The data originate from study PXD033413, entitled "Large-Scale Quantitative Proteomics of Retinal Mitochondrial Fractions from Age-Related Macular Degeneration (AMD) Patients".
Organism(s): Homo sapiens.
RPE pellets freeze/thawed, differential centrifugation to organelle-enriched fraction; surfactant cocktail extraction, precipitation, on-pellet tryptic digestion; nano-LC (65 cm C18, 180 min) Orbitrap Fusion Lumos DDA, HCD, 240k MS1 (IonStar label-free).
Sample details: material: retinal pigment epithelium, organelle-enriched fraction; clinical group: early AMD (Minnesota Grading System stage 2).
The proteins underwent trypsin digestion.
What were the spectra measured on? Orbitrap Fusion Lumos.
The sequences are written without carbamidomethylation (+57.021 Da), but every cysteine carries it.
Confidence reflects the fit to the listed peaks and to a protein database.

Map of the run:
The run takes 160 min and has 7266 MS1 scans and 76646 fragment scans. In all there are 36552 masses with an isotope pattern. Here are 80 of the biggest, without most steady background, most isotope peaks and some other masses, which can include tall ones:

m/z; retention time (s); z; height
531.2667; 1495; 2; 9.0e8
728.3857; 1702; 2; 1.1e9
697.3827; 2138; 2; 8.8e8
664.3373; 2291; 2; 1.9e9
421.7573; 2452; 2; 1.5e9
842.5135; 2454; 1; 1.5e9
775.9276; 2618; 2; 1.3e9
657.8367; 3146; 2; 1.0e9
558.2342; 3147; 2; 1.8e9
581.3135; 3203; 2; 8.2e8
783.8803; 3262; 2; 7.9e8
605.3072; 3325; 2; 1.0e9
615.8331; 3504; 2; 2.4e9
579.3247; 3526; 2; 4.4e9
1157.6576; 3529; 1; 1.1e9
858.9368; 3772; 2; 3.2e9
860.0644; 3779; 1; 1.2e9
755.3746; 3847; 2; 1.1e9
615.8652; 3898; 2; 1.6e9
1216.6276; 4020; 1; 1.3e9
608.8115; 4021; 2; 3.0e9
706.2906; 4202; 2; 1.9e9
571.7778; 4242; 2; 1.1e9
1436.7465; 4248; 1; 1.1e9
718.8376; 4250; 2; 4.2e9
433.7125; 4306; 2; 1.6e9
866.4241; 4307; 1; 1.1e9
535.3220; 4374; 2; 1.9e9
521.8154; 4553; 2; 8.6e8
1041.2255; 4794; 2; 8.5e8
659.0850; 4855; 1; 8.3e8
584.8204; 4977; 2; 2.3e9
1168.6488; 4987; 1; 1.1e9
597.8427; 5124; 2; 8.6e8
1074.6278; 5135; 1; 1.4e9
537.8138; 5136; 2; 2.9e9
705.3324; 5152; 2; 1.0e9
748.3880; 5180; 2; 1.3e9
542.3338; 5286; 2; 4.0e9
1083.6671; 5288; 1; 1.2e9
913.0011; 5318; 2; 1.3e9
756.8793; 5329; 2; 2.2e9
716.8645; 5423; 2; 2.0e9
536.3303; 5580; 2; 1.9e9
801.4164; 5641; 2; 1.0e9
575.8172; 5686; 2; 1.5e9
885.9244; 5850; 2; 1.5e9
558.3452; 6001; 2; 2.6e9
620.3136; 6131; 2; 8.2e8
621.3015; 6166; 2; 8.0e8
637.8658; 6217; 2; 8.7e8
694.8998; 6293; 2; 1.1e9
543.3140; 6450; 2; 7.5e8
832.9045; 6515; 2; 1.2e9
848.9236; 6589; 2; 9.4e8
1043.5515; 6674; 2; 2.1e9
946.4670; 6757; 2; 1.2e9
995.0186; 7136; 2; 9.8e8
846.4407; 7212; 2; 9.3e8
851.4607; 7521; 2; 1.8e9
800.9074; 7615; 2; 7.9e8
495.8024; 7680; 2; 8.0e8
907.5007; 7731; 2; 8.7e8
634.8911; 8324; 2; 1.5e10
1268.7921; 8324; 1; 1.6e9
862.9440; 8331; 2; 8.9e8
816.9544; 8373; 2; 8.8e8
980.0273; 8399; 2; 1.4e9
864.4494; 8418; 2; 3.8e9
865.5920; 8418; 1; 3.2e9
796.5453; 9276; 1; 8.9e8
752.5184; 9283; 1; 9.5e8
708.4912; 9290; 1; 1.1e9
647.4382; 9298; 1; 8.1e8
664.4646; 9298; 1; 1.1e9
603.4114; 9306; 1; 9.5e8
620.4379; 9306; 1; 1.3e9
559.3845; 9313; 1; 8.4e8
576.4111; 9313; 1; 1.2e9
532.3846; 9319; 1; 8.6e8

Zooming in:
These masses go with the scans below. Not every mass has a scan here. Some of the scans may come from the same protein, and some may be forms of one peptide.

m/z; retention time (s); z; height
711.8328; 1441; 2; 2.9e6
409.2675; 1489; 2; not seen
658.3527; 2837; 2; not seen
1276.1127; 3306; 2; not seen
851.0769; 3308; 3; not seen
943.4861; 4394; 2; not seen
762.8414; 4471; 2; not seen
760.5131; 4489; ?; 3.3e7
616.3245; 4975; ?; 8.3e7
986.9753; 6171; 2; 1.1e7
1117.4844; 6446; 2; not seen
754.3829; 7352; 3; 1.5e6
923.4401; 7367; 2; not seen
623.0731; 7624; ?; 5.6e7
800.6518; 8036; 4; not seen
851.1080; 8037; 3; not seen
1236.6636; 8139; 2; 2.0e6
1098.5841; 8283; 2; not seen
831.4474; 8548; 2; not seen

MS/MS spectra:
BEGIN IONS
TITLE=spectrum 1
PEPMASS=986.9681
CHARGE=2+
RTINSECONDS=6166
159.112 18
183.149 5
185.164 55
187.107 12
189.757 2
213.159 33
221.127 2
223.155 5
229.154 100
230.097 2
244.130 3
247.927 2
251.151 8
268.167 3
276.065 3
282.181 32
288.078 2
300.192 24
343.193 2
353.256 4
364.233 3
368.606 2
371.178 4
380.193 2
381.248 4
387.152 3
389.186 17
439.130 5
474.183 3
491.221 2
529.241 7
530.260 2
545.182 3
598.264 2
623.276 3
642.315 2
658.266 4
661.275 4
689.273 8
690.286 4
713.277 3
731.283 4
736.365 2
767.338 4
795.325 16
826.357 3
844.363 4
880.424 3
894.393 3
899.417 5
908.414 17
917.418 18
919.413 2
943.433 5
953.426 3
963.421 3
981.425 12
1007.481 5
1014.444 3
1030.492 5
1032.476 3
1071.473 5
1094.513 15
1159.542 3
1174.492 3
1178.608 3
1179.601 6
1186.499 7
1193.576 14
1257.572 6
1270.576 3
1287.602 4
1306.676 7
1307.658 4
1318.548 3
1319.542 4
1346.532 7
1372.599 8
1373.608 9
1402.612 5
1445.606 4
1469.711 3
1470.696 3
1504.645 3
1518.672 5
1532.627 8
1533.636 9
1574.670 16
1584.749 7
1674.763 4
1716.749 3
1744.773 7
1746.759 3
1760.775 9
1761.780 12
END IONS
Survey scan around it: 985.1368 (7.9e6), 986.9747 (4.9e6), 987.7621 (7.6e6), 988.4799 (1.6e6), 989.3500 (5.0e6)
Candidates, best first:
1. IVSVGDDQEIHIYDCPI | 0.99
Peak identities: y_2 = 229.154; y_3 = 389.186; y_7 = 917.418; y_8 = 1030.492; y_9 = 1159.542; y_10 = 1287.602; y_11 = 1402.612; y_13 = 1574.670; y_15 = 1760.775; b_2 = 213.159; b_3 = 300.192; b_9 = 943.433; b_11 = 1193.576; b_12 = 1306.676; b_13 = 1469.711; b_14 = 1584.749; b_15 = 1744.773; y_7-H2O = 899.417; y_10-NH3 = 1270.576; b_3-H2O = 282.181; b_4-H2O = 381.248; a_2 = 185.164; int VS-CO = 159.112; int VS = 187.107; int IH-CO = 223.155; int SVG = 244.130; int IH = 251.151; int DC = 276.065; int IHI = 364.233; int EIH = 380.193; int VGDD = 387.152; int YDC = 439.130; int HIYD = 529.241; y_15 13C = 1761.780

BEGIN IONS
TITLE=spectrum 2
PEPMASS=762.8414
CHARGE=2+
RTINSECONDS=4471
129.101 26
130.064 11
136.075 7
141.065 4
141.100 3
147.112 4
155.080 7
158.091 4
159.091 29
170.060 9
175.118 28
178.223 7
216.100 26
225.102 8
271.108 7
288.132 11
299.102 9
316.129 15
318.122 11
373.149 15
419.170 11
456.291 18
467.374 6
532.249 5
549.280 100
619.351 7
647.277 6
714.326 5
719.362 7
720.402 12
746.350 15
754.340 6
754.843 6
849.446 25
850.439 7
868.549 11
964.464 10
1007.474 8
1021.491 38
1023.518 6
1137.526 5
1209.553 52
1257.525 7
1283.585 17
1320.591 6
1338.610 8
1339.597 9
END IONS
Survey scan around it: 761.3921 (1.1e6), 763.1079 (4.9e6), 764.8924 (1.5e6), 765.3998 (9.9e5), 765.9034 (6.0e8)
Candidates, best first:
1. WEGMGDETYPLAR | 0.99
Peak identities: y_1 = 175.118; y_4 = 456.291; y_5 = 619.351; y_6 = 720.402; y_7 = 849.446; y_8 = 964.464; y_9 = 1021.491; y_11 = 1209.553; b_2 = 316.129; b_3 = 373.149; y_1-NH3 = 158.091; y_12-H2O = 1320.591; a_2 = 288.132; imm Y = 136.075; imm W = 159.091

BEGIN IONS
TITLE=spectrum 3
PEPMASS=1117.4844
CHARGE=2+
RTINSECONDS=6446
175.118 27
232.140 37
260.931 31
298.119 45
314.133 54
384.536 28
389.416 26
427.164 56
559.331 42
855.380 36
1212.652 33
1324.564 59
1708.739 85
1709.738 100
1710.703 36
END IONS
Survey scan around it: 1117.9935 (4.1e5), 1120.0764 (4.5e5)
Candidates, best first:
1. (-17.03)-QWEVPDTASECDSLNSSIGR | 0.90
Peak identities: y_1 = 175.118; y_2 = 232.140; y_12 = 1324.564; y_16 = 1708.739; b_2 = 298.119; b_3 = 427.164; int PDT = 314.133; y_16 13C = 1709.738

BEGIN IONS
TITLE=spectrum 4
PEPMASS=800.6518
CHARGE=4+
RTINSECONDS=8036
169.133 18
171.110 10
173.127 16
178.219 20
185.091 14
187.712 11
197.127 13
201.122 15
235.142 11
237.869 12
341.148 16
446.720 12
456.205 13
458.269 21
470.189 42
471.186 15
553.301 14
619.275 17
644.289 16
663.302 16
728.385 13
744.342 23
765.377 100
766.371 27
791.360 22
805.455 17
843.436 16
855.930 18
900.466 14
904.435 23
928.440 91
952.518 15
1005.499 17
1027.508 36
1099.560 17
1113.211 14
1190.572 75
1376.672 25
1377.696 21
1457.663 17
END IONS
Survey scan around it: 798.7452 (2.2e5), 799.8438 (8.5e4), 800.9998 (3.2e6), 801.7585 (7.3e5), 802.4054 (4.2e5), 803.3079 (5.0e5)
Candidates, best first:
1. DPQEPIMKEEIFGPVLSVYVYPDDKYK | 0.90
Peak identities: y_4 = 553.301; y_6 = 765.377; y_7 = 928.440; y_8 = 1027.508; y_9 = 1190.572; y_11 = 1376.672; y_14 2+ = 843.436; b_3 = 341.148; b_4 = 470.189; b_15 2+ = 855.930; y_7-NH3 2+ = 456.205; b_6-NH3 = 663.302; a_2 = 185.091; int PV-CO = 169.133; int LS-CO = 173.127; int PV = 197.127; int LS = 201.122; int PDDKY = 619.275

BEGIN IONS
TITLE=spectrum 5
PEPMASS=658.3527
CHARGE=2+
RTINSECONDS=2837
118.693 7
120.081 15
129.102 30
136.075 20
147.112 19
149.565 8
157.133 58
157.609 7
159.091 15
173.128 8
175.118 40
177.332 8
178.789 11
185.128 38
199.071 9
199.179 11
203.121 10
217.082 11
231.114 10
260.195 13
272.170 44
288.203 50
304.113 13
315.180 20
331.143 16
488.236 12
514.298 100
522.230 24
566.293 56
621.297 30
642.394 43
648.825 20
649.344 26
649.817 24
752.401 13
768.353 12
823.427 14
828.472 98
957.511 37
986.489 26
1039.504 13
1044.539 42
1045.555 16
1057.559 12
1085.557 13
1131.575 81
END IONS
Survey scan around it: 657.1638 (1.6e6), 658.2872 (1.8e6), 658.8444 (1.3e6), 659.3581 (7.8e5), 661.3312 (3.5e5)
Candidates, best first:
1. ALSSEWKPEIR | 0.99
Peak identities: y_1 = 175.118; y_2 = 288.203; y_4 = 514.298; y_5 = 642.394; y_6 = 828.472; y_7 = 957.511; y_8 = 1044.539; y_9 = 1131.575; y_9 2+ = 566.293; b_2 = 185.128; b_5 = 488.236; a_2 = 157.133; precursor-H2O 2+ = 649.344; int SE-H2O = 199.071; int SE = 217.082; int SSE = 304.113; int WK = 315.180; imm W = 159.091

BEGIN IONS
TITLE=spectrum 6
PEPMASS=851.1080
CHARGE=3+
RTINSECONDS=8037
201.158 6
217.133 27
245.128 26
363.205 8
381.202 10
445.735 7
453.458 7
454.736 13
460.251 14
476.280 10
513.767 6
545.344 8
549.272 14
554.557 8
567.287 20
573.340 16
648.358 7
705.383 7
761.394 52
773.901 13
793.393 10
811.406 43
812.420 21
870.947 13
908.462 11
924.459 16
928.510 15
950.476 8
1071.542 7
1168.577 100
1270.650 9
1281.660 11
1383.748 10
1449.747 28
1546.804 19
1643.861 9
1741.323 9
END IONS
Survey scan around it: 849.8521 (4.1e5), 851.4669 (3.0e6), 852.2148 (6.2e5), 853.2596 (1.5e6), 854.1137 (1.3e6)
Candidates, best first:
1. QSHTLPFPPPPALPFYPASAYPR | 0.90
Peak identities: y_7 = 761.394; y_7 2+ = 381.202; y_8 = 924.459; y_9 = 1071.542; y_10 = 1168.577; y_11 = 1281.660; y_13 = 1449.747; y_14 = 1546.804; y_14 2+ = 773.901; y_15 = 1643.861; y_16 2+ = 870.947; b_5 = 567.287; b_7 = 811.406; b_8 = 908.462; b_8 2+ = 454.736; b_12 = 1270.650; b_13 = 1383.748; y_4-NH3 2+ = 245.128; b_5-H2O = 549.272; b_7-H2O = 793.393; b_8-H2O 2+ = 445.735; int PPPA = 363.205; int PPPPA = 460.251; int PPPPAL = 573.340

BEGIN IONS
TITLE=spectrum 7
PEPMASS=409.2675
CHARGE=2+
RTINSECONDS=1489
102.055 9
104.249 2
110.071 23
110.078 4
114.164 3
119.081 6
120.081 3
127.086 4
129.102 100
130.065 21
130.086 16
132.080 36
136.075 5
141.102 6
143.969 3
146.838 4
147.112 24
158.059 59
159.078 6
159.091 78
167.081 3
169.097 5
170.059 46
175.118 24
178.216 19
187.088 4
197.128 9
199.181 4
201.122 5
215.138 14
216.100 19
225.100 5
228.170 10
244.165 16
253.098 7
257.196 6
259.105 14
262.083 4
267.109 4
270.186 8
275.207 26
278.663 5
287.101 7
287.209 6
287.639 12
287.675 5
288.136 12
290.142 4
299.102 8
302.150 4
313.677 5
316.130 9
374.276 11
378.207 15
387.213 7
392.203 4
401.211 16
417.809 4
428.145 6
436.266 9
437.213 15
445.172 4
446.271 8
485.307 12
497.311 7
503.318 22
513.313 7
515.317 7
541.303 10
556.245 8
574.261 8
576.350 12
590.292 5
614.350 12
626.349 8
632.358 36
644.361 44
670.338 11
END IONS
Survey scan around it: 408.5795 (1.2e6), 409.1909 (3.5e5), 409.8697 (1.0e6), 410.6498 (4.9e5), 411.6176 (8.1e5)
Candidates, best first: unassigned

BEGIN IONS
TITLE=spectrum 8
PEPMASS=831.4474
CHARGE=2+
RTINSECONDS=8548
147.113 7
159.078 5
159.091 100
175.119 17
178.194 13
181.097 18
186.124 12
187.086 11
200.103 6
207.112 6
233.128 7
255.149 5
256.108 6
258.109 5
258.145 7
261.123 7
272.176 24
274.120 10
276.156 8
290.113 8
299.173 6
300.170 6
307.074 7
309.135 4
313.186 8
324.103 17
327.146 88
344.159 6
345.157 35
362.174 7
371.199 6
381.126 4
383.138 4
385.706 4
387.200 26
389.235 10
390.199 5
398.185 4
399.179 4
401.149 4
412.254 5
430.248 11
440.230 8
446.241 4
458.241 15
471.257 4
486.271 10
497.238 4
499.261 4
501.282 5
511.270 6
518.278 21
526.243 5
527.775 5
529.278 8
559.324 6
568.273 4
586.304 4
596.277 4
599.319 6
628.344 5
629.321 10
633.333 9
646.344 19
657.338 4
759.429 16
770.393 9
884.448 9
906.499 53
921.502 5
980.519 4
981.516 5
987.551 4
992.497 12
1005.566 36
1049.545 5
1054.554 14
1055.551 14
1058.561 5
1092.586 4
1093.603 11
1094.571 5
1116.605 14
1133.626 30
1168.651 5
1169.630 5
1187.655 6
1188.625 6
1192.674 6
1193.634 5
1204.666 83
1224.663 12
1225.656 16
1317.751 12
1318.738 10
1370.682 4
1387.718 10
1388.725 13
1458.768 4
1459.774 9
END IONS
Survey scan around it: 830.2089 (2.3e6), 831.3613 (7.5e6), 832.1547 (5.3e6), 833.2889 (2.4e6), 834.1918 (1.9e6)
Candidates, best first:
1. ASWIAQVFLQELEK | 0.99
Peak identities: y_1 = 147.113; y_2 = 276.156; y_3 = 389.235; y_4 = 518.278; y_5 = 646.344; y_6 = 759.429; y_7 = 906.499; y_8 = 1005.566; y_9 = 1133.626; y_10 = 1204.666; y_11 = 1317.751; b_2 = 159.078; b_3 = 345.157; b_4 = 458.241; b_5 = 529.278; b_6 = 657.338; y_2-H2O = 258.145; y_5-NH3 = 629.321; y_8-H2O = 987.551; y_9-NH3 = 1116.605; b_3-H2O = 327.146; b_4-H2O = 440.230; b_5-H2O = 511.270; a_4 = 430.248; a_5 = 501.282; int AQ = 200.103; int SW-H2O = 256.108; int QE = 258.109; int WI-CO = 272.176; int SW = 274.120; int AQV = 299.173; int WI = 300.170; int IAQ = 313.186; int IAQV = 412.254; int AQVF = 446.241; imm W = 159.091
Probable second peptide in the scan: YCGKPYTYAYGLGLNHFVPDR, 3+, precursor 831.07. Ions: y_1 = 175.119; b_2 = 324.103; b_3 = 381.126; y_3 = 387.200; y_4 = 486.271; y_6 = 770.393; y_9 = 1054.554; y_12 = 1387.718

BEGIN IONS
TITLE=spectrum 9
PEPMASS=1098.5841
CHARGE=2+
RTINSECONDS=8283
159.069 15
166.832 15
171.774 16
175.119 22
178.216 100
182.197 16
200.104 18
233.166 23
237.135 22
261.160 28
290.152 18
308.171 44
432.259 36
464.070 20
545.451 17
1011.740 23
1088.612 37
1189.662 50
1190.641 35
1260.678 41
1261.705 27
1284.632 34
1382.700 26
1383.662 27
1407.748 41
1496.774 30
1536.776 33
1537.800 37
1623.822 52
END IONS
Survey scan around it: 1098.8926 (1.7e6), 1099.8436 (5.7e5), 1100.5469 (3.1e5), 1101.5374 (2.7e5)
Candidates, best first:
1. FLAQLSEFATTNQISLGSLR | 0.90
Peak identities: y_1 = 175.119; y_4 = 432.259; y_10 = 1088.612; y_11 = 1189.662; y_12 = 1260.678; y_13 = 1407.748; y_14 = 1536.776; y_15 = 1623.822; b_2 = 261.160; a_2 = 233.166; int AQ = 200.104

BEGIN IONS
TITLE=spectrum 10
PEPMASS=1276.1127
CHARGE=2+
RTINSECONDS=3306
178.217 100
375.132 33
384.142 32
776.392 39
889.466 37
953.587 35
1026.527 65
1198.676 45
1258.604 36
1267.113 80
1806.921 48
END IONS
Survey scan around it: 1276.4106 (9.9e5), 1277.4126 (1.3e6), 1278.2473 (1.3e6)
Candidates, best first:
1. EQMDQISESNHLIHLSNTNNVK | 0.60
Peak identities: y_7 = 776.392; y_8 = 889.466; y_9 = 1026.527; y_16 = 1806.921; precursor-H2O 2+ = 1267.113; int QMD = 375.132

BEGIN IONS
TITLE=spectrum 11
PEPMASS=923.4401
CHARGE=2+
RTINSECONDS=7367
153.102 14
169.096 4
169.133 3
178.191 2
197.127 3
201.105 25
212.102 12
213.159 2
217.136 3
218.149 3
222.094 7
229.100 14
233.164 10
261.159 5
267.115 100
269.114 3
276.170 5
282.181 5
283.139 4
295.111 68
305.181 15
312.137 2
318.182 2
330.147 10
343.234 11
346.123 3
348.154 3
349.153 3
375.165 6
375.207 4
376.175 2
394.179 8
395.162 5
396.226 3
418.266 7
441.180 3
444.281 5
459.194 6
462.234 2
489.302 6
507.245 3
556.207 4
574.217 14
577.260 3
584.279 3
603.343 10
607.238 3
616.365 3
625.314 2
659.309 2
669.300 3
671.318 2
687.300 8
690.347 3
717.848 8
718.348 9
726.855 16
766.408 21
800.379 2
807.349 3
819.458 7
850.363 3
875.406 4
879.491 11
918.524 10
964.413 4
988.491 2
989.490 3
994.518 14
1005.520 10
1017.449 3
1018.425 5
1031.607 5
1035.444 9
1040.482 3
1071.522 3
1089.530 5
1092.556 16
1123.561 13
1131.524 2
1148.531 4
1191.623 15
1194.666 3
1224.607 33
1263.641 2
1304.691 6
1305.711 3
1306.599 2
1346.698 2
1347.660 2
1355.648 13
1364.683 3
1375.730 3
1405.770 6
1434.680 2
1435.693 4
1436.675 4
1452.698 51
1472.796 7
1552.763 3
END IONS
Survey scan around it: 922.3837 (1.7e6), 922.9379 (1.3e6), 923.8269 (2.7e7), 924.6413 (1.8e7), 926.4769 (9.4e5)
Candidates, best first:
1. MYVPMTEDIYNAISAK | 0.99
Peak identities: y_2 = 218.149; y_3 = 305.181; y_4 = 418.266; y_5 = 489.302; y_6 = 603.343; y_7 = 766.408; y_8 = 879.491; y_9 = 994.518; y_10 = 1123.561; y_11 = 1224.607; y_12 = 1355.648; y_13 = 1452.698; y_13 2+ = 726.855; b_2 = 295.111; b_3 = 394.179; y_13-H2O = 1434.680; y_13-H2O 2+ = 717.848; y_13-NH3 2+ = 718.348; a_2 = 267.115; int VP-CO = 169.133; int VP = 197.127; int PM-CO = 201.105; int PM = 229.100; int PMT-H2O = 312.137; int PMT = 330.147; int TED = 346.123; int YNA = 349.153; int PMTE = 459.194; int IYNA = 462.234; int PMTED = 574.217; int PMTEDI = 687.300; y_13-H2O 13C = 1435.693
Probable second peptide in the scan: FKPSYVHSFGLTPNYIVFVETPVK, 3+, precursor 923.82. Ions: b_2 = 276.170; y_3 = 343.234; y_4 = 444.281; y_7 = 819.458; y_8 = 918.524; y_9 = 1031.607; b_11 = 1263.641; y_12 = 1405.770

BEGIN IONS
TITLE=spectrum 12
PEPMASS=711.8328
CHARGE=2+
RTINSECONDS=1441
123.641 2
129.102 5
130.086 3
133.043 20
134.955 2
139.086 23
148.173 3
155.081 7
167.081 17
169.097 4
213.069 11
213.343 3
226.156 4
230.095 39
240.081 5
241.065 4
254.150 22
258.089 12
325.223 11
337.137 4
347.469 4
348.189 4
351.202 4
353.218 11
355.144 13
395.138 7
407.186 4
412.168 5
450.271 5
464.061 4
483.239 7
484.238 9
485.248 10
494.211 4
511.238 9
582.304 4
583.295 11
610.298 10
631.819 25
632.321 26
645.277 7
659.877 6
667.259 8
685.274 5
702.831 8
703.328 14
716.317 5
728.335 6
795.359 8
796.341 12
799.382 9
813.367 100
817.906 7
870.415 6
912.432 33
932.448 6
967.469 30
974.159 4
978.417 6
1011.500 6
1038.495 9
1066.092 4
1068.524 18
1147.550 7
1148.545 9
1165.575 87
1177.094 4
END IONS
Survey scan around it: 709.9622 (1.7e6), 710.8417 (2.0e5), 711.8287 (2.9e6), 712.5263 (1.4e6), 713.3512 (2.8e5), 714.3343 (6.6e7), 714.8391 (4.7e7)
Candidates, best first:
1. CPPGVVPACHNSK | 0.99
Peak identities: y_3 = 348.189; y_4 = 485.248; y_5 = 645.277; y_6 = 716.317; y_7 = 813.367; y_7 2+ = 407.186; y_8 = 912.432; y_9 = 1011.500; y_10 = 1068.524; y_11 = 1165.575; y_11 2+ = 583.295; y_12 2+ = 631.819; b_2 = 258.089; b_3 = 355.144; b_4 = 412.168; b_5 = 511.238; b_6 = 610.298; y_1-H2O = 129.102; y_1-NH3 = 130.086; y_7-H2O = 795.359; y_7-NH3 = 796.341; y_11-H2O = 1147.550; y_11-NH3 = 1148.545; b_2-H2O = 240.081; b_3-H2O = 337.137; a_1 = 133.043; a_2 = 230.095; a_5 = 483.239; a_6 = 582.304; precursor-H2O 2+ = 702.831; precursor-NH3 2+ = 703.328; int PG = 155.081; int PA = 169.097; int PGV = 254.150; int PPGV = 351.202; int PGVV = 353.218; int PPGVV = 450.271; int PACHNS = 667.259; y_12 2+ 13C = 632.321

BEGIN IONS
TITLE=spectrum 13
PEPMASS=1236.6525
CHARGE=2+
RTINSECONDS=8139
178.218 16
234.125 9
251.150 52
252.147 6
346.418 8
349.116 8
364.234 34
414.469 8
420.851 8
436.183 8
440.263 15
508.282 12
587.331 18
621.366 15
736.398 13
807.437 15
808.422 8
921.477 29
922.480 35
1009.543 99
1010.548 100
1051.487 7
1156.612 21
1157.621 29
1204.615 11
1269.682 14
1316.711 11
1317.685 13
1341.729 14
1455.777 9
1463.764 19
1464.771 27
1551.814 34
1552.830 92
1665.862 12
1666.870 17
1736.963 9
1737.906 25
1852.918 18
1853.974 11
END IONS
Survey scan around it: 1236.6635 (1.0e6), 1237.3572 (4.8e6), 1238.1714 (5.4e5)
Candidates, best first:
1. LHLSGIDANPNALFPPVEFPAPR | 0.99
Peak identities: y_4 = 440.263; y_5 = 587.331; y_9 = 1009.543; y_10 = 1156.612; y_11 = 1269.682; y_14 = 1551.814; y_15 = 1665.862; b_2 = 251.150; b_3 = 364.234; b_5 = 508.282; b_6 = 621.366; b_7 = 736.398; b_8 = 807.437; b_9 = 921.477; b_13 = 1316.711; b_14 = 1463.764; y_9 13C = 1010.548; y_10 13C = 1157.621; b_14 13C = 1464.771; y_15 13C = 1666.870

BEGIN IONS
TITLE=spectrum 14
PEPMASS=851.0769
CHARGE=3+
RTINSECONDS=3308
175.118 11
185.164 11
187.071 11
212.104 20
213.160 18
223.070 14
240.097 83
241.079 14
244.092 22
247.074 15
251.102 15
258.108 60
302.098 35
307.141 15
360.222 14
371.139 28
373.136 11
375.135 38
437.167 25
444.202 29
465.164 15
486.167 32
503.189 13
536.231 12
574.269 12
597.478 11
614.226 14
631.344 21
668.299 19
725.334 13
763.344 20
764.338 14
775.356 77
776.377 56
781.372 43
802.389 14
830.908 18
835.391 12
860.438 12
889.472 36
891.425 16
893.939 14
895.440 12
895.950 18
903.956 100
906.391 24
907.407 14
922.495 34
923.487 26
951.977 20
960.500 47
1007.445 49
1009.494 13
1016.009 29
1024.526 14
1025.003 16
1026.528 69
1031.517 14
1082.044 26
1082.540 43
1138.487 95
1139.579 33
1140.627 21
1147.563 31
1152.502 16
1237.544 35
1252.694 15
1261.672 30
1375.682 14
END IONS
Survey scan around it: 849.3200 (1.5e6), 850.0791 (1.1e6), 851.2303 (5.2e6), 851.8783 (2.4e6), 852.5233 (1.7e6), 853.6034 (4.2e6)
Candidates, best first:
1. EQMDQISESNHLIHLSNTNNVK | 0.99
Peak identities: y_3 = 360.222; y_7 = 776.377; y_8 = 889.472; y_9 = 1026.528; y_11 = 1252.694; y_15 2+ = 860.438; y_16 2+ = 903.956; y_17 2+ = 960.500; y_18 2+ = 1024.526; y_19 2+ = 1082.044; y_20 2+ = 1147.563; b_2 = 258.108; b_13 2+ = 763.344; y_9-NH3 = 1009.494; y_16-NH3 2+ = 895.440; y_17-NH3 2+ = 951.977; y_18-NH3 2+ = 1016.009; b_2-H2O = 240.097; b_2-NH3 = 241.079; b_3-H2O = 371.139; b_4-H2O = 486.167; b_5-H2O = 614.226; int DQ = 244.092; int MD = 247.074; int QMD = 375.135; int QMDQ = 503.189; y_19 2+ 13C = 1082.540
Probable second peptide in the scan: GEDYVMTMPYAHCK, 2+, precursor 851.36. Ions: b_2 = 187.071; b_3 = 302.098; y_2 = 307.141; y_3 = 444.202; y_6 = 775.356; y_7 = 906.391; y_8 = 1007.445; y_9 = 1138.487; y_10 = 1237.544

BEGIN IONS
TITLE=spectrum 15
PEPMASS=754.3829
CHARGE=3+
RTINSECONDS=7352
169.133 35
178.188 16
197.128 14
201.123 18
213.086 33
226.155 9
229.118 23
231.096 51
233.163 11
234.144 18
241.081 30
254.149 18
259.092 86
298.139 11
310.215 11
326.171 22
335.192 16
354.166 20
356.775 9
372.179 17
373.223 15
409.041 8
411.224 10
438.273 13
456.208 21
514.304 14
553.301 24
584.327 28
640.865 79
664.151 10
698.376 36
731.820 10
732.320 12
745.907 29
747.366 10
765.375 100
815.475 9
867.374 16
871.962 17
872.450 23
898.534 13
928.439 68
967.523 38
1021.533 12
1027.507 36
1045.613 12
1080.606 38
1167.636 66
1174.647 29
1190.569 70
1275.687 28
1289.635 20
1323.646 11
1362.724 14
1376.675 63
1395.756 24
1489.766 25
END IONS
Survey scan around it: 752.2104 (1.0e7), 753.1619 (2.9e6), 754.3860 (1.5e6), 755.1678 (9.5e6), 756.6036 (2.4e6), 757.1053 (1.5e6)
Against scan 4, this peptide measures about 938.45 Da lighter. Shared peaks include scan 4's y_4, y_6, y_7, y_8, y_9 and y_11.
Candidates, best first:
1. EEIFGPVLSVYVYPDDKYK | 0.99
Peak identities: y_3 = 438.273; y_4 = 553.301; y_6 = 765.375; y_7 = 928.439; y_8 = 1027.507; y_9 = 1190.569; y_10 = 1289.635; y_11 = 1376.675; y_12 = 1489.766; y_15 2+ = 871.962; b_2 = 259.092; b_3 = 372.179; y_6-H2O = 747.366; y_7-NH3 2+ = 456.208; b_2-H2O = 241.081; b_3-H2O = 354.166; a_2 = 231.096; int PV-CO = 169.133; int PV = 197.128; int LS = 201.123; int PD = 213.086; int GPV = 254.149; int PVL = 310.215

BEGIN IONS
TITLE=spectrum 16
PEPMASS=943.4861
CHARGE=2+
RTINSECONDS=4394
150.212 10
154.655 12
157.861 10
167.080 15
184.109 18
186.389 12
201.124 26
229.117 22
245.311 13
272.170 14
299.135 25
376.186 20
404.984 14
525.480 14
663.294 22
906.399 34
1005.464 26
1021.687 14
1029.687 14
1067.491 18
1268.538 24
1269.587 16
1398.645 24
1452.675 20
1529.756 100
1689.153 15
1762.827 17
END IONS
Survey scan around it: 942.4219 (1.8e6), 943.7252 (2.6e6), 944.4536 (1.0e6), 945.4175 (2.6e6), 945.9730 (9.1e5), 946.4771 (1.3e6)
Candidates, best first:
1. DLKPSNLLVNENCELK | 0.90
Peak identities: y_7 = 906.399; y_8 = 1005.464; y_13 = 1529.756; b_2 = 229.117; a_2 = 201.124; int PSN = 299.135

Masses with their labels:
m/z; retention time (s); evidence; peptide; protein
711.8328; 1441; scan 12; CPPGVVPACHNSK; FASN
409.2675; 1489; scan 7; unlabelled; -
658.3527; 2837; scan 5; ALSSEWKPEIR; NCAM1
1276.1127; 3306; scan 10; EQMDQISESNHLIHLSNTNNVK (uncertain); EXOC1, if the peptide is right
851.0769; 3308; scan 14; EQMDQISESNHLIHLSNTNNVK; EXOC1
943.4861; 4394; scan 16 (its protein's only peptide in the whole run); DLKPSNLLVNENCELK; MAPK7 (rests on one peptide)
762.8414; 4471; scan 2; WEGMGDETYPLAR; DGKE
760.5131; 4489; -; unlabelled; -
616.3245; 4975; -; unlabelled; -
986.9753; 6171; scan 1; IVSVGDDQEIHIYDCPI; SKIC8
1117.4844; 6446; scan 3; (-17.03)-QWEVPDTASECDSLNSSIGR; STIM2
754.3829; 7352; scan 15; EEIFGPVLSVYVYPDDKYK; ALDH4A1
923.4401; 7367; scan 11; MYVPMTEDIYNAISAK; SLC27A2
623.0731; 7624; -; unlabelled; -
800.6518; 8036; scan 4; DPQEPIMKEEIFGPVLSVYVYPDDKYK; ALDH4A1
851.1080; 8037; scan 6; QSHTLPFPPPPALPFYPASAYPR; FAM120A
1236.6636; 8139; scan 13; LHLSGIDANPNALFPPVEFPAPR; FASN
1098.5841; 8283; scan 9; FLAQLSEFATTNQISLGSLR; COMMD7
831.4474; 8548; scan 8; ASWIAQVFLQELEK; TTC7A

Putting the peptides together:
- Scans 4 and 15: 2 peptides of Delta-1-pyrroline-5-carboxylate dehydrogenase, mitochondrial (ALDH4A1, P30038). These scans cover residues 438-464 of its 563 residues.
- Scans 12 and 13: 2 peptides of Fatty acid synthase (FASN, P49327). These scans cover residues 634-646 and 803-825 of its 2511 residues.